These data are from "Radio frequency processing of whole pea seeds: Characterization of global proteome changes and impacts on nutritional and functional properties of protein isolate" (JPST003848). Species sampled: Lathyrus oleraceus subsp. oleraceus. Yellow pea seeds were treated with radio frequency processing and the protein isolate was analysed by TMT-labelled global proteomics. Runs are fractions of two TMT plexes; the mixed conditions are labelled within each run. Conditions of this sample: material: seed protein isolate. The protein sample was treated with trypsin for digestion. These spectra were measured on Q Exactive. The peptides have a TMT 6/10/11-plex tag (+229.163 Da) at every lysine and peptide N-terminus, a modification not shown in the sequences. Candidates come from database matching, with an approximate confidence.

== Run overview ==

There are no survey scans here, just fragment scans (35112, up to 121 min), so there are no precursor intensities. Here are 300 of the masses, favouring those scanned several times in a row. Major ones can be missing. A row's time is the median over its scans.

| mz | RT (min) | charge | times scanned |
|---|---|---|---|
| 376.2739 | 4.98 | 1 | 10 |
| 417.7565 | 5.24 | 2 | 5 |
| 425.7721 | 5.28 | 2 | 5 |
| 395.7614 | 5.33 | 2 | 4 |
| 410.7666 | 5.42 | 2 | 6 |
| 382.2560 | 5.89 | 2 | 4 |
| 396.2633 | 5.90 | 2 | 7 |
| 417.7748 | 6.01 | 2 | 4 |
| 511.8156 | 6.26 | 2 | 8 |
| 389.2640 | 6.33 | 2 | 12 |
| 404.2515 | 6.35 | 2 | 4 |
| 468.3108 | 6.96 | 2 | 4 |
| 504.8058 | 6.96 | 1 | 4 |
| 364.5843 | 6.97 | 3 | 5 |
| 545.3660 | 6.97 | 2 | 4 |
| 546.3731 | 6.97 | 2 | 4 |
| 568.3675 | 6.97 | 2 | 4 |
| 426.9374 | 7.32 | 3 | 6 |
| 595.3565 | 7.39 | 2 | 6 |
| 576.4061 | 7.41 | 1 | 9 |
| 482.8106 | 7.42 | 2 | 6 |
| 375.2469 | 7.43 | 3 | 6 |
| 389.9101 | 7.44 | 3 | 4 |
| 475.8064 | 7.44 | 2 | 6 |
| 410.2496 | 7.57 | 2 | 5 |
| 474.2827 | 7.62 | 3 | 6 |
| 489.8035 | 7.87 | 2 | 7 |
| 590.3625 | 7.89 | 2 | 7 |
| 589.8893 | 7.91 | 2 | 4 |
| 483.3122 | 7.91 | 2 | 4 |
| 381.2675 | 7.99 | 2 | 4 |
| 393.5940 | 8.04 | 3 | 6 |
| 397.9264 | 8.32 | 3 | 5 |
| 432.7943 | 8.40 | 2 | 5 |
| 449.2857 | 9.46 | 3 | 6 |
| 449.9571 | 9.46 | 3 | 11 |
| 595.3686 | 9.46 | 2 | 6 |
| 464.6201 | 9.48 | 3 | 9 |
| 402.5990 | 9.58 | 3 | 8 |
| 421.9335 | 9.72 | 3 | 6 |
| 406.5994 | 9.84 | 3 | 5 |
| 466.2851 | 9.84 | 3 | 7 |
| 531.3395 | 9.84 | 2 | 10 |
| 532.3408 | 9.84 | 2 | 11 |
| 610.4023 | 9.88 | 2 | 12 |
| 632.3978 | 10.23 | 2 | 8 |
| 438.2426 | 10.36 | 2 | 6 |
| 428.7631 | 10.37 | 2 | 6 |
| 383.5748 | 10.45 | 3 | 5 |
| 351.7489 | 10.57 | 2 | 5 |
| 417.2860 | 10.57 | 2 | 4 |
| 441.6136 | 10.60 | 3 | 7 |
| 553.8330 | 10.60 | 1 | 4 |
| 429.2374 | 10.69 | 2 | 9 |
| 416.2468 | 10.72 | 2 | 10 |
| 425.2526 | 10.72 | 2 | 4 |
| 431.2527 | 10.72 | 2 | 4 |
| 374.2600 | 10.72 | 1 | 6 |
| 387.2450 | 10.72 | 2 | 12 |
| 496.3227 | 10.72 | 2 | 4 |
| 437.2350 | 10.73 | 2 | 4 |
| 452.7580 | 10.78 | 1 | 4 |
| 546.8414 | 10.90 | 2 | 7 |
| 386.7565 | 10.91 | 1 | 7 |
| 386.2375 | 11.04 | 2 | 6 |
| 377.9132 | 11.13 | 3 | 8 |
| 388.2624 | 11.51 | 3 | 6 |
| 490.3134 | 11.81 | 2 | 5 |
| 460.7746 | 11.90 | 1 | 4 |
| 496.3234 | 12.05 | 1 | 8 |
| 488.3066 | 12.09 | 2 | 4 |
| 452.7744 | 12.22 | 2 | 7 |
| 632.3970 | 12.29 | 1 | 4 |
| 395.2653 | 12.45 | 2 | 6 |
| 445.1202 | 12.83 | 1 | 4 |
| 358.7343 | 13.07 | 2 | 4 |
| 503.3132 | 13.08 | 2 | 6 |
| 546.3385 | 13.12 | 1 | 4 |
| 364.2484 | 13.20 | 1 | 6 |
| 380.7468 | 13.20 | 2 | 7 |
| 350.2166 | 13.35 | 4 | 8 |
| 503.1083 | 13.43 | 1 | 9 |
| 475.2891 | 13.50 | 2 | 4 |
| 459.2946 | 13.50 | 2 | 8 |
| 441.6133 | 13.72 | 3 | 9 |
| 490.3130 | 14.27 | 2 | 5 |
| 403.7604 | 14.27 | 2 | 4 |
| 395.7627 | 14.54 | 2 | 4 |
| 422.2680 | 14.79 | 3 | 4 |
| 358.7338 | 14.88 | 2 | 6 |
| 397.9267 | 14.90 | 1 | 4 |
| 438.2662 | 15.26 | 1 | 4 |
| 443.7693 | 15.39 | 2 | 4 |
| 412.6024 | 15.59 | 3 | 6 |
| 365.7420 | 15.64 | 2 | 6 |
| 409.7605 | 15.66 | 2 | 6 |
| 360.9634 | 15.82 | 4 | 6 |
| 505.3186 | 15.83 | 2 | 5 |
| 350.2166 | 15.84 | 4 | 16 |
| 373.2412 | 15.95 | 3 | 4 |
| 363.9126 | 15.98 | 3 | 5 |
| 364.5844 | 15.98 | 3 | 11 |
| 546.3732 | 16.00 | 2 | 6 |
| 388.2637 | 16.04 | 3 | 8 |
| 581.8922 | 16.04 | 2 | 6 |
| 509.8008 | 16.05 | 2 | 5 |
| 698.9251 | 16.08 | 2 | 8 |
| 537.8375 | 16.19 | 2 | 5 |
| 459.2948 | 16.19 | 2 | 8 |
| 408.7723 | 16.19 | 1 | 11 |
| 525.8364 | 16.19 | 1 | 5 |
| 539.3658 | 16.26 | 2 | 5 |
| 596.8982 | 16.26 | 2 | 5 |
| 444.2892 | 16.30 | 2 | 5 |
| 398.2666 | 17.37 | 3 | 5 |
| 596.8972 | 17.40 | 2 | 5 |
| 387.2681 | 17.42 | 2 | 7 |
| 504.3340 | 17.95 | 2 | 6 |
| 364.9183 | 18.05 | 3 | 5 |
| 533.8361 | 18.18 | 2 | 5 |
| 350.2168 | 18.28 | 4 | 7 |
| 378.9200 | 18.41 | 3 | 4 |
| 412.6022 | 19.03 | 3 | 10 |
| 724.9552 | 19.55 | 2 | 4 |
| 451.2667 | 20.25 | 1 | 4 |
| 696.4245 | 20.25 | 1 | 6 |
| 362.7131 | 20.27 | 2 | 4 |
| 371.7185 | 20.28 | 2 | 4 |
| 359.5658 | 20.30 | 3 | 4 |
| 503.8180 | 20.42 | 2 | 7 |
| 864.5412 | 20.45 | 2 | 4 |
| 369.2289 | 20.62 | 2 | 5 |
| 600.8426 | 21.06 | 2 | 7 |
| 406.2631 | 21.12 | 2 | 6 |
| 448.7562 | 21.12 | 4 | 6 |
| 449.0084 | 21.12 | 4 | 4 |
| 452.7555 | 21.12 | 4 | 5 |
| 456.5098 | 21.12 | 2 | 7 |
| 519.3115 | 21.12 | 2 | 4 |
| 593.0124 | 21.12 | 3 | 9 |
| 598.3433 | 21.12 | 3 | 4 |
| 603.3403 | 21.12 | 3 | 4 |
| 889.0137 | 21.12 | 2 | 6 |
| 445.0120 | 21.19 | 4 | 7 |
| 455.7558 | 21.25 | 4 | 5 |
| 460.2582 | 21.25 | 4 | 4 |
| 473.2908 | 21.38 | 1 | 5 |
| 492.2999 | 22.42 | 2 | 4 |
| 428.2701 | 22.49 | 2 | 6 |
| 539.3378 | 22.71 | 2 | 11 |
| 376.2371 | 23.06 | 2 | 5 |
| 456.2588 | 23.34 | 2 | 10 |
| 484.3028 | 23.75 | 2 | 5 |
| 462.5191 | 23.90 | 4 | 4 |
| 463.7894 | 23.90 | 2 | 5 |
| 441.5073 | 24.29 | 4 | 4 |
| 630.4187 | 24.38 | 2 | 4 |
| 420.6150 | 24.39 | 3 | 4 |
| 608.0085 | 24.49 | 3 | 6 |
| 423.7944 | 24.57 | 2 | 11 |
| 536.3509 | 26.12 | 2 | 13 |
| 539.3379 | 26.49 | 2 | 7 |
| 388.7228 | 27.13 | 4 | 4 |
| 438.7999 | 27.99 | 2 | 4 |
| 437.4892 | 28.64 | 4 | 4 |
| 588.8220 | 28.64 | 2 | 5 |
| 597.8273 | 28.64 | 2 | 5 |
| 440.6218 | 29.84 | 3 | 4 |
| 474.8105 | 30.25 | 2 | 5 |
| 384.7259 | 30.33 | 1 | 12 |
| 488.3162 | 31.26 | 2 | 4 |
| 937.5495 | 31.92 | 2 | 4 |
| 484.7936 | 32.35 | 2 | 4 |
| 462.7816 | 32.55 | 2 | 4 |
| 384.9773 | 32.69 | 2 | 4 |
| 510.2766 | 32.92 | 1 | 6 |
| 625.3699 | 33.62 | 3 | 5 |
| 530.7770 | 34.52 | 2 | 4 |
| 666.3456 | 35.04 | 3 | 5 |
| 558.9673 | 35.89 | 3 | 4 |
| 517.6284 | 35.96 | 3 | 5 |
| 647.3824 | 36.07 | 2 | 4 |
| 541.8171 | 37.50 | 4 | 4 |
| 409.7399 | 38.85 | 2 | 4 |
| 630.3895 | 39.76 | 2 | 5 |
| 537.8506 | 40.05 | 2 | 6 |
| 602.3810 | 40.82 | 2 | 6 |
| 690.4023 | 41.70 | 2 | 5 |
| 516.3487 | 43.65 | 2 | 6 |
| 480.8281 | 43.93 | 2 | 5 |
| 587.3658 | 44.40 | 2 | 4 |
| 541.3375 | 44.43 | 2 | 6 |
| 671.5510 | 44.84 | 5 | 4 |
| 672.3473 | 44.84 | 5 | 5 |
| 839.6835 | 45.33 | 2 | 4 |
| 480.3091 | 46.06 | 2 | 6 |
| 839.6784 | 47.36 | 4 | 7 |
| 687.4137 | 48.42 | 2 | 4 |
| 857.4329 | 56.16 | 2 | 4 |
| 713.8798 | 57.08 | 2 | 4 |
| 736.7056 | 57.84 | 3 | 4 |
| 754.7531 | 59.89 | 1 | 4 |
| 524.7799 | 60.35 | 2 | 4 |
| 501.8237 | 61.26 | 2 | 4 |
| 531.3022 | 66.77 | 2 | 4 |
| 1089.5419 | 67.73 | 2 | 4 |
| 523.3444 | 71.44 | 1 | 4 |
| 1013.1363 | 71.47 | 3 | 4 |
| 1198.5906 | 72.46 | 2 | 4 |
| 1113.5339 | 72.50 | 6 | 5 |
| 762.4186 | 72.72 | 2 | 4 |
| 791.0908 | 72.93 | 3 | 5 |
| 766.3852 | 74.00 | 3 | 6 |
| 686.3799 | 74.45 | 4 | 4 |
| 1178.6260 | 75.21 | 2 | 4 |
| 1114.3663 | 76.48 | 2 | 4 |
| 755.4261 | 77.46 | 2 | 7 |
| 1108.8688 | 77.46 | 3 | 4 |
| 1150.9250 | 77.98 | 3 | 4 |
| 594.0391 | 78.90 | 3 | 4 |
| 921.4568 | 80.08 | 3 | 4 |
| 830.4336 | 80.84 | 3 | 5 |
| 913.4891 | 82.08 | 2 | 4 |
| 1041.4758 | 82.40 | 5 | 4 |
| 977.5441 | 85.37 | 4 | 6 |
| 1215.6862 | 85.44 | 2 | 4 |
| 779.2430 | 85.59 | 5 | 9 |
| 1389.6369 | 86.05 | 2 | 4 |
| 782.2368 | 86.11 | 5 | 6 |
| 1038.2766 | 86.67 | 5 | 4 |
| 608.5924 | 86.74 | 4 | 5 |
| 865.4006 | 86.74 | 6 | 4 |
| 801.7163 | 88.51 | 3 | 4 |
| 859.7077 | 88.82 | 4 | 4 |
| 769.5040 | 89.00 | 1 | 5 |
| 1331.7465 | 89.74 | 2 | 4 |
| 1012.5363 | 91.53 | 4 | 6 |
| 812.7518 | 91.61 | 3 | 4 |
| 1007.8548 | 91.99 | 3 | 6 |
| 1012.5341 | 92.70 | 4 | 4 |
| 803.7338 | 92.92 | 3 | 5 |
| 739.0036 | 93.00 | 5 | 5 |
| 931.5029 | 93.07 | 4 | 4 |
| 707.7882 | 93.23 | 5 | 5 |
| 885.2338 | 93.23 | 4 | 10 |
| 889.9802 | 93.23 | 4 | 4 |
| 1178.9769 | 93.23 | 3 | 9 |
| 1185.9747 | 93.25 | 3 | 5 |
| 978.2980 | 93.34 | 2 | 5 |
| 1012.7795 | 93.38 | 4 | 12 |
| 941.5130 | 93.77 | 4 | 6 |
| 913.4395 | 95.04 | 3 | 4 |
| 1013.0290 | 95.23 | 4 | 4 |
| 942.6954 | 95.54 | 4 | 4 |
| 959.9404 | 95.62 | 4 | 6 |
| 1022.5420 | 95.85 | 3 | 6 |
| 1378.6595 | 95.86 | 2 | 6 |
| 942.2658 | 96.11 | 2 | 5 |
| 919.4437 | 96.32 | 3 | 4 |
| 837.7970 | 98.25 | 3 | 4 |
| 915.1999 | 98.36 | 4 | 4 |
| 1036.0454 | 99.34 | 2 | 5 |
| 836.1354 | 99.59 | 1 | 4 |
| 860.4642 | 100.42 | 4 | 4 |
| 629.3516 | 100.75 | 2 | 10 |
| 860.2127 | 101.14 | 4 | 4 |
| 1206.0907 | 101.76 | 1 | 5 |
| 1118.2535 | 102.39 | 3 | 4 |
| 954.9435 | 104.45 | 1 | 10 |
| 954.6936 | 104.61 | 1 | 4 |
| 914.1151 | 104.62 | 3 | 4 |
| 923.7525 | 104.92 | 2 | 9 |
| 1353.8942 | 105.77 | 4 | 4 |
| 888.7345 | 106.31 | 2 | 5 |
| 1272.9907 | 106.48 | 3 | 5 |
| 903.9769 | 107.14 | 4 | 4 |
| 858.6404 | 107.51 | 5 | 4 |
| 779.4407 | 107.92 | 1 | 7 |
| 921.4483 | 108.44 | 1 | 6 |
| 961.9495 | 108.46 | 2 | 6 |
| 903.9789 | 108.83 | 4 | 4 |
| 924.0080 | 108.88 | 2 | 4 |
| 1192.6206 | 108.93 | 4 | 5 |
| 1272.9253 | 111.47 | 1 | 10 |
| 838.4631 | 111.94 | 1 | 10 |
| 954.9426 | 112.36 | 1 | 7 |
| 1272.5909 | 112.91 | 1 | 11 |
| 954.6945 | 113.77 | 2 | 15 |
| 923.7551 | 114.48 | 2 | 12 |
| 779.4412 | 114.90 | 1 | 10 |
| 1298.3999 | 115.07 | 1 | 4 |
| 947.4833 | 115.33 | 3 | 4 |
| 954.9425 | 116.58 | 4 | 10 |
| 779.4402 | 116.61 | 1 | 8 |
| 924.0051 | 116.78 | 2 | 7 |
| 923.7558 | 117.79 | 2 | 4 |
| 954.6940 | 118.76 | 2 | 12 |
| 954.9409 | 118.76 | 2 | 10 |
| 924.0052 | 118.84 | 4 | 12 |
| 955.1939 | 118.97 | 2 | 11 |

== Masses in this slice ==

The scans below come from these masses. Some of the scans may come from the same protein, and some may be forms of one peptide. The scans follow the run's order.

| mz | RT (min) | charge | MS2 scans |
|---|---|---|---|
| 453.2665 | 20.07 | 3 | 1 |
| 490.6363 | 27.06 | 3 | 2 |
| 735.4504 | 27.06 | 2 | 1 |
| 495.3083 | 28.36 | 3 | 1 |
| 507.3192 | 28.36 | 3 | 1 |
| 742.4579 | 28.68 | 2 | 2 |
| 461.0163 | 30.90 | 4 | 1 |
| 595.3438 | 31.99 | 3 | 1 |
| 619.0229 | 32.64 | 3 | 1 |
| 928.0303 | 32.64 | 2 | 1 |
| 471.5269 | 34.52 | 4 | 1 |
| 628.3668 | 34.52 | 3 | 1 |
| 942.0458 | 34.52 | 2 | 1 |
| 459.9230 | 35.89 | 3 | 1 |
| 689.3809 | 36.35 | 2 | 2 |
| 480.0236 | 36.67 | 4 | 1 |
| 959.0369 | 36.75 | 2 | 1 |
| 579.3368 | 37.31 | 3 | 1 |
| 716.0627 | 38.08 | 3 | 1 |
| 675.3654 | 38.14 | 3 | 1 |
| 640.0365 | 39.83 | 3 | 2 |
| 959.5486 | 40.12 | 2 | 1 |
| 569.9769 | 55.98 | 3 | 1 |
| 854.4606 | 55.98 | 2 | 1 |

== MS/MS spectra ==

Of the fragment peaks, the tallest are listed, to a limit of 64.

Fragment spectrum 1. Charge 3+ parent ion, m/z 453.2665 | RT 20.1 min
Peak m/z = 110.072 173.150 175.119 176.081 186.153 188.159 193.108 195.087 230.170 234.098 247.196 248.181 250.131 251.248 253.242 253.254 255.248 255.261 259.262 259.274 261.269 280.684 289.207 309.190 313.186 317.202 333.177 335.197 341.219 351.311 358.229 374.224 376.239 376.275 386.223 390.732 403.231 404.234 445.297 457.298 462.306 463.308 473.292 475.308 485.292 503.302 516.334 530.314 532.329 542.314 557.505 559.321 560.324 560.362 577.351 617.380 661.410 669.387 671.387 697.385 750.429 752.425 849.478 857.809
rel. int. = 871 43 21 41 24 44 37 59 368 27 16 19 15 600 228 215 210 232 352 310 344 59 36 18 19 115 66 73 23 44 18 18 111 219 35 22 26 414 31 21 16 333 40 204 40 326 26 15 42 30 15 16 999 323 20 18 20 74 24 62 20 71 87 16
Marked peaks:
376.275 y1
463.308 y2
560.362 y3
280.684 y3++
661.410 y4
317.202 b1
404.234 b2
503.302 b3
560.324 b4
697.385 b5
445.297 y2-H2O
390.732 y5-H2O++
386.223 b2-H2O
485.292 b3-H2O
542.314 b4-H2O
289.207 a1
376.239 a2
475.308 a3
532.329 a4
669.387 a5
195.087 int GH
110.072 immonium H
230.170 cleaved tag
Ranking:
- SSVGHTPSK, secure

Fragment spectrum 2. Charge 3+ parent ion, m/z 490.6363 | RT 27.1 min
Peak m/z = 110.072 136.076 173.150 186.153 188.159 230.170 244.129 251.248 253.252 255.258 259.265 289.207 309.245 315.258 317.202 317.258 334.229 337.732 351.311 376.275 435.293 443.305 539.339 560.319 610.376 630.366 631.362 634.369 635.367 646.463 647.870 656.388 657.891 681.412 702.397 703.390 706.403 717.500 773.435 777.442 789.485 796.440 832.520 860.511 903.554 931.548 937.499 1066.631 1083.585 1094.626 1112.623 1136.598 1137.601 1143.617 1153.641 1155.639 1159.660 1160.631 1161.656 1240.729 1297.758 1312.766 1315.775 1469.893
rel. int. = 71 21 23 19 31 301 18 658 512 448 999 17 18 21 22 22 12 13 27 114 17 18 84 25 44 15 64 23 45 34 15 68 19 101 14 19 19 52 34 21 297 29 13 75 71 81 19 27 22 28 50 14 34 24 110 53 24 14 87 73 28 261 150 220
Marked peaks:
376.275 y1
539.339 y2
610.376 y3
681.412 y4
796.440 y5
317.202 b1
337.732 b2++
789.485 b3
1094.626 b6
289.207 a1
646.463 a2
1066.631 a6
1469.893 parent
136.076 immonium Y
230.170 cleaved tag
Ranking:
- SKDAAYK, secure

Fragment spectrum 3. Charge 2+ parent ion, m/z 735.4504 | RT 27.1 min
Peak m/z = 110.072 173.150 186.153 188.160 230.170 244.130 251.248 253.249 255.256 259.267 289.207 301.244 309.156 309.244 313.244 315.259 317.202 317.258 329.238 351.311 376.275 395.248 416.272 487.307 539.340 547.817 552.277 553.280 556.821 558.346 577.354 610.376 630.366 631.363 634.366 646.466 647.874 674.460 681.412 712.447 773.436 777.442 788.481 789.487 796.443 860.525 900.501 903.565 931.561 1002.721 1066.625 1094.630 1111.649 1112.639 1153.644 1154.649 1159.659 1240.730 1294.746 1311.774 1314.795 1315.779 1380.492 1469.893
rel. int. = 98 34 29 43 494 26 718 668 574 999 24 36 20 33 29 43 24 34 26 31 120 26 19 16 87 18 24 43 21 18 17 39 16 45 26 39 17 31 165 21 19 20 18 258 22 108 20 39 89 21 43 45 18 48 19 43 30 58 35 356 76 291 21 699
Same neutral mass as scan 2, at another charge and at about the same time. The peaks in common include that scan's b1, b3, b6, y1, y2, y3, y4 and y5.
Marked peaks:
376.275 y1
539.340 y2
610.376 y3
681.412 y4
796.443 y5
577.354 y6++
317.202 b1
674.460 b2
789.487 b3
860.525 b4
931.561 b5
1094.630 b6
547.817 b6++
289.207 a1
646.466 a2
903.565 a5
1066.625 a6
1469.893 parent
230.170 cleaved tag
Ranking:
- SKDAAYK, secure

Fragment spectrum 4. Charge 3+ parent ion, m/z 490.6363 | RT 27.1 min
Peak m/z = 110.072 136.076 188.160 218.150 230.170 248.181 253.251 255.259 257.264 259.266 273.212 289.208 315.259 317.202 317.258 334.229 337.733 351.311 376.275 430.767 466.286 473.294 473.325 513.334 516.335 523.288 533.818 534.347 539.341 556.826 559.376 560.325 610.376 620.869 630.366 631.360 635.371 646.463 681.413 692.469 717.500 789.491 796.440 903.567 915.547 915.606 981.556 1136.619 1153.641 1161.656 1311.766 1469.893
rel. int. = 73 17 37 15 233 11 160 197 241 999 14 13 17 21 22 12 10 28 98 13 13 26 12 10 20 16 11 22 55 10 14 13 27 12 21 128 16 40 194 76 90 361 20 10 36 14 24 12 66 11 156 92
Same precursor as scan 2 and at about the same time. The peaks in common include that scan's b1, b2++, b3, y1, y2, y3, y4 and y5.
Marked peaks:
376.275 y1
539.341 y2
610.376 y3
681.413 y4
796.440 y5
317.202 b1
337.733 b2++
789.491 b3
430.767 b4++
466.286 b5++
289.208 a1
646.463 a2
1469.893 parent
136.076 immonium Y
230.170 cleaved tag
Ranking:
- SKDAAYK, secure

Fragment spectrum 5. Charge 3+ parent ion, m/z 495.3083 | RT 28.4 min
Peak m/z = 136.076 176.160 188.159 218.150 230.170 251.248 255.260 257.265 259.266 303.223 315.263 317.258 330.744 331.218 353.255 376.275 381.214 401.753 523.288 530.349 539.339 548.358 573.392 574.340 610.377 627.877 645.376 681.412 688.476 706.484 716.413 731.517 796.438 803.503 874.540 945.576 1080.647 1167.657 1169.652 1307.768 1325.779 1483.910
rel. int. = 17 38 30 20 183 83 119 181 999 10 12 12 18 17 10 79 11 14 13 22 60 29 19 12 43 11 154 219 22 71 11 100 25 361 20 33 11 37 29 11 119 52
Marked peaks:
376.275 y1
539.339 y2
610.377 y3
681.412 y4
796.438 y5
331.218 b1
688.476 b2
803.503 b3
874.540 b4
945.576 b5
303.223 a1
1483.910 parent
136.076 immonium Y
230.170 cleaved tag
Ranking:
- TKDAAYK, secure

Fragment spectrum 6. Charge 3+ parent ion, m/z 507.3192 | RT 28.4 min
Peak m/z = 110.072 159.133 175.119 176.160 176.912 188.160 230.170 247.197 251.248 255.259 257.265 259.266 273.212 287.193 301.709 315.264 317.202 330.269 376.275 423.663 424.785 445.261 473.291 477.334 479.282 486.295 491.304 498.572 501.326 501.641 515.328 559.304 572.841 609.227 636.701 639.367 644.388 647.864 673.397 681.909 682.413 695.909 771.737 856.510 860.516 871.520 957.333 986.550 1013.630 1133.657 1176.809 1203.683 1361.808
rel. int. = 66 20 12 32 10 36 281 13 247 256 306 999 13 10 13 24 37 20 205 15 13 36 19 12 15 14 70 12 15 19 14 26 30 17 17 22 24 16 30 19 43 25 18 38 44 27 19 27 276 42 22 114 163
Marked peaks:
376.275 y1
491.304 y2
424.785 y3++
317.202 b1
445.261 b2
559.304 b3
515.328 b5++
572.841 b6++
473.291 y2-H2O
501.641 parent-NH3+++
230.170 cleaved tag
Ranking:
- SQNLKDK, probable

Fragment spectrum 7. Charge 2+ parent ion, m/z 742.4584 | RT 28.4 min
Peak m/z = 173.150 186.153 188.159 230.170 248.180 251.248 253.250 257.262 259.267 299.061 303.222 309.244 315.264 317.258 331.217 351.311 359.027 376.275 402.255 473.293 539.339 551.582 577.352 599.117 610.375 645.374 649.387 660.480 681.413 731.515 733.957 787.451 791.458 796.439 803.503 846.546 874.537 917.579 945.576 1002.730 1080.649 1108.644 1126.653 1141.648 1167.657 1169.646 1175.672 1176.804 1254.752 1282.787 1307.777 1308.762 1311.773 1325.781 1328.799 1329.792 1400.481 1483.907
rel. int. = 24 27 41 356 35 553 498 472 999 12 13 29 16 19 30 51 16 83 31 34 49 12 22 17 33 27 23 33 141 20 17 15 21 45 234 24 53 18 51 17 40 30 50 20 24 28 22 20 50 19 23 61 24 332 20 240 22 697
The same neutral mass as scan 5, at another charge and at about the same time. The peaks in common include scan 5's b3, b4, b5, y1, y2, y3, y4 and y5.
Marked peaks:
376.275 y1
539.339 y2
610.375 y3
681.413 y4
796.439 y5
577.352 y6++
331.217 b1
803.503 b3
874.537 b4
945.576 b5
473.293 b5++
1108.644 b6
303.222 a1
660.480 a2
846.546 a4
917.579 a5
1080.649 a6
1483.907 parent
230.170 cleaved tag
Ranking:
- TKDAAYK, probable

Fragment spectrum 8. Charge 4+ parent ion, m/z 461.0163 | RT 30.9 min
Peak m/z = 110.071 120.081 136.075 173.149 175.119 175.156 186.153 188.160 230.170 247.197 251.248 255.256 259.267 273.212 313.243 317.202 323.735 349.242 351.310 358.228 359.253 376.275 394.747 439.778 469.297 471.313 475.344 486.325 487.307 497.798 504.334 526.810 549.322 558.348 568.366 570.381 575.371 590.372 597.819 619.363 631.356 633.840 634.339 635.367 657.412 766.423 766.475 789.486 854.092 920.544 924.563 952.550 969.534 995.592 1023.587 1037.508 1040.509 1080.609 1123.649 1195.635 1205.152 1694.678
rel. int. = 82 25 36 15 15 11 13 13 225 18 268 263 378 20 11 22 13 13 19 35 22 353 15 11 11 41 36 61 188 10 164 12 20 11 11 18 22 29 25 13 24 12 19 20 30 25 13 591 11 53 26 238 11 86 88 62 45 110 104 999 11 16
Marked peaks:
376.275 y1
504.334 y2
575.371 y3
317.202 b1
789.486 b3
952.550 b4
1023.587 b5
1080.609 b6
1195.635 b7
633.840 b8++
359.253 y1-NH3
486.325 y2-H2O
487.307 y2-NH3
558.348 y3-NH3
995.592 a5
136.075 immonium Y
230.170 cleaved tag
Ranking:
- SKDYAGDAAQK, secure

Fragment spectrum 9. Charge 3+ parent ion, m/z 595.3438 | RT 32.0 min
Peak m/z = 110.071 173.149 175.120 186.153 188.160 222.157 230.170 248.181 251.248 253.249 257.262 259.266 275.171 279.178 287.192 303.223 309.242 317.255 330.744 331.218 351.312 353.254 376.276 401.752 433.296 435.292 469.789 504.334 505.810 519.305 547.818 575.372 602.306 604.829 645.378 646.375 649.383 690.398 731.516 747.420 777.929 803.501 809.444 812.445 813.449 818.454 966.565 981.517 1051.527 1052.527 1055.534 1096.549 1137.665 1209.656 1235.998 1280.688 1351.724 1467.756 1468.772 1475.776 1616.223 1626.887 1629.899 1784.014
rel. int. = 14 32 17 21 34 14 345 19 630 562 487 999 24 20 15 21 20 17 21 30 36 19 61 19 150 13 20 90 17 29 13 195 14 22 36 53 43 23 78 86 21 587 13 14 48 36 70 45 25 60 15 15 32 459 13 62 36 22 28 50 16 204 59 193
Marked peaks:
376.276 y1
433.296 y2
504.334 y3
575.372 y4
690.398 y5
747.420 y6
818.454 y7
981.517 y8
1096.549 y9
331.218 b1
803.501 b3
966.565 b4
519.305 b5++
547.818 b6++
1209.656 b7
1280.688 b8
1351.724 b9
303.223 a1
1784.014 parent
230.170 cleaved tag
Ranking:
- TKDYAGDAAGK, secure

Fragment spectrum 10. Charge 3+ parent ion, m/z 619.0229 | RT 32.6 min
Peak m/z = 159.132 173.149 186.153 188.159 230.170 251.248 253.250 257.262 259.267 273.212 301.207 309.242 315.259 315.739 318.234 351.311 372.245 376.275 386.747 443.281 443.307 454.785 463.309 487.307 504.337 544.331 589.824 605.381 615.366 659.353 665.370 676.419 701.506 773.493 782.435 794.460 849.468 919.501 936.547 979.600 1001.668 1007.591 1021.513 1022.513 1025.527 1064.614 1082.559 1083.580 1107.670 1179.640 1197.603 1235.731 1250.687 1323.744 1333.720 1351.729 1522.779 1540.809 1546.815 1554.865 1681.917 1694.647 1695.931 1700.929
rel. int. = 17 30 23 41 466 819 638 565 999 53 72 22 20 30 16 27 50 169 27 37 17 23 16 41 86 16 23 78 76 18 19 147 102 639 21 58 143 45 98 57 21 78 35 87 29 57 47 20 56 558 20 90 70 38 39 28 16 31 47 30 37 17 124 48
Marked peaks:
376.275 y1
504.337 y2
605.381 y3
676.419 y4
919.501 y7
1082.559 y8
1197.603 y9
1554.865 y10
301.207 b1
773.493 b3
936.547 b4
1007.591 b5
1064.614 b6
1179.640 b7
1250.687 b8
1351.729 b9
487.307 y2-NH3
1333.720 b9-H2O
273.212 a1
979.600 a5
230.170 cleaved tag
Ranking:
- AKDYAGDATQK, secure

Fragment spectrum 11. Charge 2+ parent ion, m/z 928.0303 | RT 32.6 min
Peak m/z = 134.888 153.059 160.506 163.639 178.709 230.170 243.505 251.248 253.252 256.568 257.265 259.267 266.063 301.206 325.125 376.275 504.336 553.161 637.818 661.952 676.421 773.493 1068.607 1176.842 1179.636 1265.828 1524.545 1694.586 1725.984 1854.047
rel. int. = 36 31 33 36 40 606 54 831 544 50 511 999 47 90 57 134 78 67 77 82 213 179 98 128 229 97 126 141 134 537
The same neutral mass as scan 10, at another charge and at about the same time. Shared peaks include scan 10's b1, b3, b7, y1, y2 and y4.
Marked peaks:
376.275 y1
504.336 y2
676.421 y4
301.206 b1
773.493 b3
1179.636 b7
230.170 cleaved tag
Ranking:
- AKDYAGDATQK, probable

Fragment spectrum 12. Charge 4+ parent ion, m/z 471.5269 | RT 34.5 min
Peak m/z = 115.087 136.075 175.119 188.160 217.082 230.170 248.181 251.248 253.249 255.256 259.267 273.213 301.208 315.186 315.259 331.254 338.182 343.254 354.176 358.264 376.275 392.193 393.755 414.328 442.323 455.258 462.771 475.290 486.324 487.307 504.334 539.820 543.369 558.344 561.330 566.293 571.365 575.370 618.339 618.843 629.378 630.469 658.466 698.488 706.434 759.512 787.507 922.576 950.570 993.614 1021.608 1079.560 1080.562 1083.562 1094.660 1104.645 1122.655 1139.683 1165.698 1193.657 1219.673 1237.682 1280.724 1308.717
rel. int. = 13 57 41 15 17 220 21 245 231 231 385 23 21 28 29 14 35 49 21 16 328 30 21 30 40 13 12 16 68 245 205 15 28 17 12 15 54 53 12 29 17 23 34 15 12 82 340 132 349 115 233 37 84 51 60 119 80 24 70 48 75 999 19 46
Marked peaks:
376.275 y1
504.334 y2
575.370 y3
301.208 b1
658.466 b2
787.507 b3
950.570 b4
1021.608 b5
1122.655 b6
1237.682 b7
1308.717 b8
358.264 y1-H2O
486.324 y2-H2O
487.307 y2-NH3
558.344 y3-NH3
629.378 y4-NH3
1079.560 y8-NH3
1104.645 b6-H2O
1219.673 b7-H2O
273.213 a1
630.469 a2
759.512 a3
922.576 a4
993.614 a5
1094.660 a6
1280.724 a8
217.082 int TD
136.075 immonium Y
230.170 cleaved tag
Ranking:
- AKEYATDAAQK, secure

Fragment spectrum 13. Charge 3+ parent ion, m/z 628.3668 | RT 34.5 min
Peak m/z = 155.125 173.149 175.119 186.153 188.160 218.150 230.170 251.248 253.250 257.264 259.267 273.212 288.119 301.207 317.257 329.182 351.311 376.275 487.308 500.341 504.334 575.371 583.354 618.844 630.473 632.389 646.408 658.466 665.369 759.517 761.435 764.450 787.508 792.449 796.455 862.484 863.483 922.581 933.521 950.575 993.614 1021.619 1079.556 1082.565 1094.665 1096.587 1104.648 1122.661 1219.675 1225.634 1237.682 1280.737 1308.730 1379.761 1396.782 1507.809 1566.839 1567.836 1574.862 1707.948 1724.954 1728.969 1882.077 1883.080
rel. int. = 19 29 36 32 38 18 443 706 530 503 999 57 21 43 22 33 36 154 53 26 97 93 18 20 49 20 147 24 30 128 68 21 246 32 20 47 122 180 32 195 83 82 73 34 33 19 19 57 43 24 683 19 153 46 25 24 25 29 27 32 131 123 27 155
The same neutral mass as scan 12, in a different charge state and at about the same time. The peaks in common include scan 12's b4, b5, b6, b7, b8, y1, y2 and y3.
Marked peaks:
376.275 y1
504.334 y2
575.371 y3
646.408 y4
761.435 y5
862.484 y6
933.521 y7
1096.587 y8
1225.634 y9
301.207 b1
658.466 b2
787.508 b3
950.575 b4
1021.619 b5
1122.661 b6
1237.682 b7
1308.730 b8
1379.761 b9
1507.809 b10
487.308 y2-NH3
1079.556 y8-NH3
1104.648 b6-H2O
1219.675 b7-H2O
273.212 a1
630.473 a2
759.517 a3
922.581 a4
993.614 a5
1094.665 a6
1883.080 parent
288.119 int ATD
230.170 cleaved tag
Ranking:
- AKEYATDAAQK, secure

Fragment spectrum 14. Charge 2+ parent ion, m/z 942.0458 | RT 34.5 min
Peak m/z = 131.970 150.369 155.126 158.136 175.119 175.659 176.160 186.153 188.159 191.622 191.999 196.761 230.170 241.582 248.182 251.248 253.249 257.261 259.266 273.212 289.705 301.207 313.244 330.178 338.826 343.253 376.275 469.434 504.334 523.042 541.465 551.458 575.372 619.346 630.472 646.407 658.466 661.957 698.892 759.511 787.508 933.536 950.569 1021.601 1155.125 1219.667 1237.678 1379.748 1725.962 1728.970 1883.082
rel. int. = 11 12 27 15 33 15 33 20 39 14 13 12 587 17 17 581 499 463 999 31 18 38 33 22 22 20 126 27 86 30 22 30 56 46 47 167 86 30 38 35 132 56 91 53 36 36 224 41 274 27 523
Same neutral mass as scan 12, in a different charge state and at about the same time. Recurring here: scan 12's b2, b3, b4, b5, b7, y1, y2 and y3.
Marked peaks:
376.275 y1
504.334 y2
575.372 y3
646.407 y4
301.207 b1
658.466 b2
787.508 b3
950.569 b4
1021.601 b5
1237.678 b7
619.346 b7++
1379.748 b9
1219.667 b7-H2O
273.212 a1
630.472 a2
759.511 a3
1883.082 parent
230.170 cleaved tag
Ranking:
- AKEYATDAAQK, secure

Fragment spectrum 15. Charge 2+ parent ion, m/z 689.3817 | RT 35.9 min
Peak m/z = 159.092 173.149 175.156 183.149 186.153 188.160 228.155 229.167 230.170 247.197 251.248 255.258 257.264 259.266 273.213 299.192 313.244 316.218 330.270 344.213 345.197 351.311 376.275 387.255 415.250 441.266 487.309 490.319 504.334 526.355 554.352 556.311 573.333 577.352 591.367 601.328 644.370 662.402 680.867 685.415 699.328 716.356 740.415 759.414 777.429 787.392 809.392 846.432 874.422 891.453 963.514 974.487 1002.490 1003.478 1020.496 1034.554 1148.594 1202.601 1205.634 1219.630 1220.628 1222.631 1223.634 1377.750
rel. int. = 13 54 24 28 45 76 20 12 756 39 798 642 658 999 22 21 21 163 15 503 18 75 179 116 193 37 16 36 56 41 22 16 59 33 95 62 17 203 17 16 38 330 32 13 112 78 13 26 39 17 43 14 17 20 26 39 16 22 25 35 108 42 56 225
Marked peaks:
376.275 y1
504.334 y2
591.367 y3
662.402 y4
777.429 y5
963.514 y6
1034.554 y7
344.213 b1
415.250 b2
601.328 b3
716.356 b4
787.392 b5
874.422 b6
1002.490 b7
487.309 y2-NH3
759.414 y5-H2O
699.328 b4-NH3
316.218 a1
387.255 a2
573.333 a3
846.432 a6
974.487 a7
680.867 parent-NH3++
1377.750 parent
159.092 immonium W
230.170 cleaved tag
Ranking:
- NAWDASQK, secure

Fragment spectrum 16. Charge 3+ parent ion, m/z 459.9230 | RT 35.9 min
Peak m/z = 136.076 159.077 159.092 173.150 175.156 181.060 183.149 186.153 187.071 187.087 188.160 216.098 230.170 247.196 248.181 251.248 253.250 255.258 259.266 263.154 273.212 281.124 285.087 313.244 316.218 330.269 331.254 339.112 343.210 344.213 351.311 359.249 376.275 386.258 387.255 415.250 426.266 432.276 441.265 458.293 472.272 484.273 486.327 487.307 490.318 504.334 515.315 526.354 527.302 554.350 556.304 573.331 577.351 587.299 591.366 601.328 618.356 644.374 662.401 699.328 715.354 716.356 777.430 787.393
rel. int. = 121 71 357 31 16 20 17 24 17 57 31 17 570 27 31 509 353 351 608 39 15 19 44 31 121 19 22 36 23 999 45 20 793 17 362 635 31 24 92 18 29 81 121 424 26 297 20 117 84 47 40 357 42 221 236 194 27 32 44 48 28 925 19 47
The same neutral mass as scan 15, in a different charge state and at about the same time. The peaks in common include scan 15's b3, b4, b5, y1, y2, y3, y4 and y5.
Marked peaks:
376.275 y1
504.334 y2
591.366 y3
662.401 y4
777.430 y5
344.213 b1
415.250 b2
601.328 b3
716.356 b4
787.393 b5
359.249 y1-NH3
487.307 y2-NH3
699.328 b4-NH3
316.218 a1
387.255 a2
573.331 a3
159.077 int AS
187.071 int DA
216.098 int SQ
159.092 immonium W
230.170 cleaved tag
Ranking:
- NAWDASQK, secure

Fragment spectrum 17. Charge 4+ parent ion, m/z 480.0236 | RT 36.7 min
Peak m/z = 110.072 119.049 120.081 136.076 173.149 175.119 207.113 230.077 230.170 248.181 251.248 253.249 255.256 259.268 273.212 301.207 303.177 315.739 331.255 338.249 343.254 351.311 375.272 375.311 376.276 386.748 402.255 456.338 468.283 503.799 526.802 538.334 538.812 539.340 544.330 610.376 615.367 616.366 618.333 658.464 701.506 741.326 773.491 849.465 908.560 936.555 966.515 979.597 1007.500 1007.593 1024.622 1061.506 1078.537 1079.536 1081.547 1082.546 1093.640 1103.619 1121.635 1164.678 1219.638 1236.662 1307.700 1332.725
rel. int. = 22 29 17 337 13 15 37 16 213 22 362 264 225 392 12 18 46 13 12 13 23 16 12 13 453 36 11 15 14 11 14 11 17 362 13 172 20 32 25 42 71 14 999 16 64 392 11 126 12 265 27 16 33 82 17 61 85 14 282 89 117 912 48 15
Marked peaks:
376.276 y1
539.340 y2
610.376 y3
301.207 b1
658.464 b2
773.491 b3
936.555 b4
1007.593 b5
1121.635 b6
1236.662 b7
1307.700 b8
1103.619 b6-H2O
1219.638 b7-NH3
273.212 a1
908.560 a4
979.597 a5
1093.640 a6
230.077 int ND
136.076 immonium Y
230.170 cleaved tag
Ranking:
- AKDYANDAAYK, secure

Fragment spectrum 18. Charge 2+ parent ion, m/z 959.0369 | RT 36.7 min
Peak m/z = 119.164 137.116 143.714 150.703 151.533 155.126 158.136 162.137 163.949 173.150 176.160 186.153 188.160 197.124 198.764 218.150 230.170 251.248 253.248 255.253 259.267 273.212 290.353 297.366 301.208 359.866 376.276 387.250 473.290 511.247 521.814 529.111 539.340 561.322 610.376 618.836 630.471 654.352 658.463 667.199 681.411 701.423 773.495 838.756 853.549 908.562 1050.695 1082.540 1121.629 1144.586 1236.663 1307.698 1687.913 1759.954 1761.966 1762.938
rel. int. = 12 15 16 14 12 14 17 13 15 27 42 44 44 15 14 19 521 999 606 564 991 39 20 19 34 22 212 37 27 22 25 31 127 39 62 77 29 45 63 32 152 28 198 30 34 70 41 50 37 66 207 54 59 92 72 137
The same neutral mass as scan 17, at another charge and at about the same time. Recurring here: that scan's b2, b3, b6, b7, b8, y1, y2 and y3.
Marked peaks:
376.276 y1
539.340 y2
610.376 y3
681.411 y4
1144.586 y8
301.208 b1
658.463 b2
773.495 b3
1121.629 b6
561.322 b6++
1236.663 b7
618.836 b7++
1307.698 b8
654.352 b8++
273.212 a1
630.471 a2
230.170 cleaved tag
Ranking:
- AKDYANDAAYK, secure

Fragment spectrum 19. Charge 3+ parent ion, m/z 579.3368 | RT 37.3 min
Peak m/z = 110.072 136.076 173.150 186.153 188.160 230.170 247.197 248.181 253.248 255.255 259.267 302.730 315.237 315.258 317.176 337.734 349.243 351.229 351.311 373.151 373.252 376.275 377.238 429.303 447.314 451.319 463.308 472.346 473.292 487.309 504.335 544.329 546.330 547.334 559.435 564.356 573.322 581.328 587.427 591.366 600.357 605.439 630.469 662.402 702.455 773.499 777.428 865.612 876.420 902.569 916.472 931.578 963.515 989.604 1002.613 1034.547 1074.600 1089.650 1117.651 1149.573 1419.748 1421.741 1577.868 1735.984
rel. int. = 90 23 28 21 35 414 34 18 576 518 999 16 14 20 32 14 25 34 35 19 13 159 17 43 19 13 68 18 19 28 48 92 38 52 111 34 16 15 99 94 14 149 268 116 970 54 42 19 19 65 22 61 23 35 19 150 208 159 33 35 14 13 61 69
Against scan 15, the neutral mass is about 358.24 Da heavier. Shared peaks include scan 15's y1, y2, y3, y4, y5, y6 and y7. Moved by the same mass: that scan's b1 to 702.455 (b2 here), b2 to 773.499 (b3 here), b4 to 1074.600 (b5 here).
Marked peaks:
376.275 y1
504.335 y2
591.366 y3
662.402 y4
777.428 y5
963.515 y6
1034.547 y7
1149.573 y8
587.427 b1
702.455 b2
773.499 b3
1074.600 b5
573.322 b6++
487.309 y2-NH3
559.435 a1
1735.984 parent
373.151 int N(deam)AW
230.170 cleaved tag
Ranking:
- KN(deam)AWDASQK, secure

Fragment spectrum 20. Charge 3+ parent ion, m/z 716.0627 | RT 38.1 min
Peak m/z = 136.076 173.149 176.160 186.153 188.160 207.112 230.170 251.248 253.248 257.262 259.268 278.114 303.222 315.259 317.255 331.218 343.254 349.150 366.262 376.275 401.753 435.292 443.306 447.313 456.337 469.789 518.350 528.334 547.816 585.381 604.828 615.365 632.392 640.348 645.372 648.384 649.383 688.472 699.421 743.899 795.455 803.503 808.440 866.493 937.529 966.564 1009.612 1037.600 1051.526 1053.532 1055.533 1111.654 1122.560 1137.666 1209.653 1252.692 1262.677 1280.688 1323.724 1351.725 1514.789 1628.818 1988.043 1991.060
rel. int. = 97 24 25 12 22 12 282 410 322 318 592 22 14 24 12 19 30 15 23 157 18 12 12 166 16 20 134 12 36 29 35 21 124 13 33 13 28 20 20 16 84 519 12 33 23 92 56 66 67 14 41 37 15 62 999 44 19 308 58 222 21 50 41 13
Marked peaks:
376.275 y1
447.313 y2
518.350 y3
632.392 y4
795.455 y5
866.493 y6
937.529 y7
331.218 b1
688.472 b2
803.503 b3
966.564 b4
1037.600 b5
547.816 b6++
1209.653 b7
1280.688 b8
1351.725 b9
1514.789 b10
1628.818 b11
615.365 y4-NH3
1262.677 b8-H2O
303.222 a1
1009.612 a5
1252.692 a8
1323.724 a9
278.114 int YN
349.150 int AYN
136.076 immonium Y
230.170 cleaved tag
Ranking:
- TKDYAGDAAYNAAK, secure

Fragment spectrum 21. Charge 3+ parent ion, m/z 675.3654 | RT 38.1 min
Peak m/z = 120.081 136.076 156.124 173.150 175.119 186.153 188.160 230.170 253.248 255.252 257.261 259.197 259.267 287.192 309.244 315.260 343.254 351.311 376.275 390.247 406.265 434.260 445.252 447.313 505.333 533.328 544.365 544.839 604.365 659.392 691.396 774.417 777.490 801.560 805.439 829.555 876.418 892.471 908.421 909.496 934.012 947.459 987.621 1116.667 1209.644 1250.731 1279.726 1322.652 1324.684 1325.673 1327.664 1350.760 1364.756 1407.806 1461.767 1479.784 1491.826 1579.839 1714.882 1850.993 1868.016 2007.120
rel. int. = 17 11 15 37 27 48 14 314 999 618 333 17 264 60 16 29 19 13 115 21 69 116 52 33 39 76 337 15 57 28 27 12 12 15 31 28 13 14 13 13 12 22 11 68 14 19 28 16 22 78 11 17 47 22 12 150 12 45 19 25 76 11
Marked peaks:
175.119 y1
445.252 y4
908.421 y8
343.254 b1
829.555 b3
987.621 b5
1116.667 b6
1279.726 b7
1350.760 b8
1579.839 b10
315.260 a1
801.560 a3
136.076 immonium Y
230.170 cleaved tag
Ranking:
- IKEASEYANDAAQR, probable
Likely interfering peptide: GFVASNSKDDPAK [z=3] - y1 376.275, b2 434.260, y2 447.313, b3 533.328, y3 544.365, b4 604.365, y4 659.392, b5 691.396, y5 774.417, b6 805.439, b7 892.471, b9 1364.756, b10 1479.784

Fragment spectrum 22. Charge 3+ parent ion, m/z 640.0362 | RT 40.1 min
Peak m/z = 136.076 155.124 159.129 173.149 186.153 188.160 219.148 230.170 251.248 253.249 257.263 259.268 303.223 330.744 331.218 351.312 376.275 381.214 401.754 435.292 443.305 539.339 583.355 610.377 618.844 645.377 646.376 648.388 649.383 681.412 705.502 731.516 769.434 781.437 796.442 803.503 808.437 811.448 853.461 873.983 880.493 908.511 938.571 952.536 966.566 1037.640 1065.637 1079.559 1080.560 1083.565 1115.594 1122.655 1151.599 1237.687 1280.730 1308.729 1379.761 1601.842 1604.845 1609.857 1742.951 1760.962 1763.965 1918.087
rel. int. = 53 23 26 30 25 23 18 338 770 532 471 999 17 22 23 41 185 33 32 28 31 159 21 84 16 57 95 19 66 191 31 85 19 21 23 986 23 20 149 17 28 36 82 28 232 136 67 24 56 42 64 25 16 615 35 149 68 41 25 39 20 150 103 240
Marked peaks:
376.275 y1
539.339 y2
610.377 y3
681.412 y4
796.442 y5
853.461 y6
952.536 y7
1115.594 y8
331.218 b1
803.503 b3
966.566 b4
1065.637 b5
1122.655 b6
1237.687 b7
1308.729 b8
1379.761 b9
303.223 a1
938.571 a4
1037.640 a5
1280.730 a8
1918.087 parent
136.076 immonium Y
230.170 cleaved tag
Ranking:
- TKDYVGDAAYK, secure

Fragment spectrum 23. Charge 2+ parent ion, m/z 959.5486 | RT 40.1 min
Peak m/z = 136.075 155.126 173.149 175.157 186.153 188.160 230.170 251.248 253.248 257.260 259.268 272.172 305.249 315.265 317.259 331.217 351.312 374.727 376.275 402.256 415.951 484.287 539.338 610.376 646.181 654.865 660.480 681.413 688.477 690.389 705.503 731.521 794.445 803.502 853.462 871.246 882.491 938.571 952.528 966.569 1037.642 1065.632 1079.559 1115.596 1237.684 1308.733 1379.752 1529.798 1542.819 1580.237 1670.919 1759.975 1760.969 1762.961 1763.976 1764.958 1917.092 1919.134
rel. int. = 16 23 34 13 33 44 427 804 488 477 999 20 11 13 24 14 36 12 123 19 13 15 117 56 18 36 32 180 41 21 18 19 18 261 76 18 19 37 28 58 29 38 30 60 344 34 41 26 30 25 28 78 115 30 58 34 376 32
The same neutral mass as scan 22, at another charge and at about the same time. Shared peaks include scan 22's b9, y1, y2, y3, y4, y6, y7 and y8.
Marked peaks:
376.275 y1
539.338 y2
610.376 y3
681.413 y4
853.462 y6
952.528 y7
1115.596 y8
794.445 y10++
331.217 b1
688.477 b2
803.502 b3
966.569 b4
1065.632 b5
1237.684 b7
1308.733 b8
654.865 b8++
1379.752 b9
690.389 b9++
1542.819 b10
660.480 a2
938.571 a4
1037.642 a5
136.075 immonium Y
230.170 cleaved tag
Ranking:
- TKDYVGDAAYK, secure

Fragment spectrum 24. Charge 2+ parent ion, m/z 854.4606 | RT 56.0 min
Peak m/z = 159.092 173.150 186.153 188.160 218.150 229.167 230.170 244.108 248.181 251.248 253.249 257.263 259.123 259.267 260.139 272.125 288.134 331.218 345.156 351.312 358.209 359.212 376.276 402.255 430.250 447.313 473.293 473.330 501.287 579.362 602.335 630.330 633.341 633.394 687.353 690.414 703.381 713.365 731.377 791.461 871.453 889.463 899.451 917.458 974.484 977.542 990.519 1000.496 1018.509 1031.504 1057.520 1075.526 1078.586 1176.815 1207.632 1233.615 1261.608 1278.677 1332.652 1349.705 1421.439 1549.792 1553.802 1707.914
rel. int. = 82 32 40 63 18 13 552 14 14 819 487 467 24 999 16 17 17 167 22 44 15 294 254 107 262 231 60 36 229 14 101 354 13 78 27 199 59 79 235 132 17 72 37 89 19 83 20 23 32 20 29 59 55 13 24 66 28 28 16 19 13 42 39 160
Marked peaks:
376.276 y1
447.313 y2
633.394 y3
690.414 y4
791.461 y5
977.542 y6
1078.586 y7
1207.632 y8
1278.677 y9
1349.705 y10
359.212 b1
430.250 b2
501.287 b3
630.330 b4
731.377 b5
917.458 b6
1018.509 b7
1075.526 b8
1261.608 b9
1332.652 b10
713.365 b5-H2O
899.451 b6-H2O
1000.496 b7-H2O
1057.520 b8-H2O
331.218 a1
402.255 a2
473.293 a3
602.335 a4
703.381 a5
889.463 a6
1233.615 a9
1707.914 parent
244.108 int GW
260.139 int TW-CO
272.125 int AAE
288.134 int TW
345.156 int WTG
159.092 immonium W
230.170 cleaved tag
Ranking:
- EAAETWTGWAK, secure

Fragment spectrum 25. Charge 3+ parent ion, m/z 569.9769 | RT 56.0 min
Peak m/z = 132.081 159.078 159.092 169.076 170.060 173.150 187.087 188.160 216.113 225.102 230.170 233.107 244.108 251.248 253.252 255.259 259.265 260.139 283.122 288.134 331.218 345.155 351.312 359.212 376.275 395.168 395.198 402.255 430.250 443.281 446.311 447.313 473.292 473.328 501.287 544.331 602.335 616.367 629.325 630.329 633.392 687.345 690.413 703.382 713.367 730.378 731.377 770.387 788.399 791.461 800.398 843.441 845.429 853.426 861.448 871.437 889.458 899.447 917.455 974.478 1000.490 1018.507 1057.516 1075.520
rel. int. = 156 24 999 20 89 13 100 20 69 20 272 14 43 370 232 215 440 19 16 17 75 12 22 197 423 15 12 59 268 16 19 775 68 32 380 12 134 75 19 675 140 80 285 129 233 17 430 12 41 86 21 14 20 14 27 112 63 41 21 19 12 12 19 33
The same neutral mass as scan 24, at another charge and at about the same time. Recurring here: that scan's b6, b7, b8, y1, y2, y3, y4 and y5.
Marked peaks:
376.275 y1
447.313 y2
633.392 y3
690.413 y4
791.461 y5
359.212 b1
430.250 b2
501.287 b3
630.329 b4
731.377 b5
917.455 b6
1018.507 b7
1075.520 b8
616.367 y3-NH3
713.367 b5-H2O
899.447 b6-H2O
1000.490 b7-H2O
1057.516 b8-H2O
331.218 a1
402.255 a2
473.292 a3
602.335 a4
703.382 a5
889.458 a6
159.078 int TG
216.113 int GW-CO
244.108 int GW
260.139 int TW-CO
288.134 int TW
345.155 int WTG
159.092 immonium W
230.170 cleaved tag
Ranking:
- EAAETWTGWAK, secure

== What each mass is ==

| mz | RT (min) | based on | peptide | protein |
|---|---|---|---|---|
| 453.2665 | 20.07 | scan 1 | SSVGHTPSK | Uncharacterized protein (A0A9D5AKI1) |
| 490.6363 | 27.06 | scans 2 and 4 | SKDAAYK | Uncharacterized protein (A0A9D5AKI1) |
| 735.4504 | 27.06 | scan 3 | SKDAAYK | Uncharacterized protein (A0A9D5AKI1) |
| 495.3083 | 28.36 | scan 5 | TKDAAYK | Uncharacterized protein (A0A9D5AKI1) |
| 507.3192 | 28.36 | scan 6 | SQNLKDK | Uncharacterized protein (A0A9D5AKI1) |
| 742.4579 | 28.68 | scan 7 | TKDAAYK | Uncharacterized protein (A0A9D5AKI1) |
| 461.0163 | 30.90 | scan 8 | SKDYAGDAAQK | Uncharacterized protein (A0A9D5AKI1) |
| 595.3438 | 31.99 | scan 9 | TKDYAGDAAGK | Uncharacterized protein (A0A9D5AKI1) |
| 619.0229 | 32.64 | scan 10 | AKDYAGDATQK | Uncharacterized protein (A0A9D5AKI1) |
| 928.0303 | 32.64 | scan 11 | AKDYAGDATQK | Uncharacterized protein (A0A9D5AKI1) |
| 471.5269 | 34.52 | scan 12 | AKEYATDAAQK | Uncharacterized protein (A0A9D5AKI1) |
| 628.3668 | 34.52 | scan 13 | AKEYATDAAQK | Uncharacterized protein (A0A9D5AKI1) |
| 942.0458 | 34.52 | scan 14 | AKEYATDAAQK | Uncharacterized protein (A0A9D5AKI1) |
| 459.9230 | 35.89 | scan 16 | NAWDASQK | Uncharacterized protein (A0A9D5AKI1) |
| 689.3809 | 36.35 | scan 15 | NAWDASQK | Uncharacterized protein (A0A9D5AKI1) |
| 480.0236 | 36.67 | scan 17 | AKDYANDAAYK | Uncharacterized protein (A0A9D5AKI1) |
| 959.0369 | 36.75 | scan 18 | AKDYANDAAYK | Uncharacterized protein (A0A9D5AKI1) |
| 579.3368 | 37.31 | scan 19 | KN(deam)AWDASQK | Uncharacterized protein (A0A9D5AKI1) |
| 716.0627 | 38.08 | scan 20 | TKDYAGDAAYNAAK | Uncharacterized protein (A0A9D5AKI1) |
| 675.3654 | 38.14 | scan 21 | IKEASEYANDAAQR | Uncharacterized protein (A0A9D5AKI1) |
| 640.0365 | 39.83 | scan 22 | TKDYVGDAAYK | Uncharacterized protein (A0A9D5AKI1) |
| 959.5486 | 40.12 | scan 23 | TKDYVGDAAYK | Uncharacterized protein (A0A9D5AKI1) |
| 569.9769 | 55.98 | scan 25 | EAAETWTGWAK | Uncharacterized protein (A0A9D5AKI1) |
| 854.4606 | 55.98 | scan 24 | EAAETWTGWAK | Uncharacterized protein (A0A9D5AKI1) |

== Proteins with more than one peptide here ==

- Scans 1, 2, 3, 4, 5, 6, 7, 8, 9, 10, 11, 12, 13, 14, 15, 16, 17, 18, 19, 20, 21, 22, 23, 24 and 25: 15 peptides of Uncharacterized protein (KIW84_040763, A0A9D5AKI1). These scans cover residues 24-32, 62-72, 133-141, 187-197, 224-241, 260-273, 286-292, 319-329, 348-380, 400-413 and 444-450 of its 460 residues.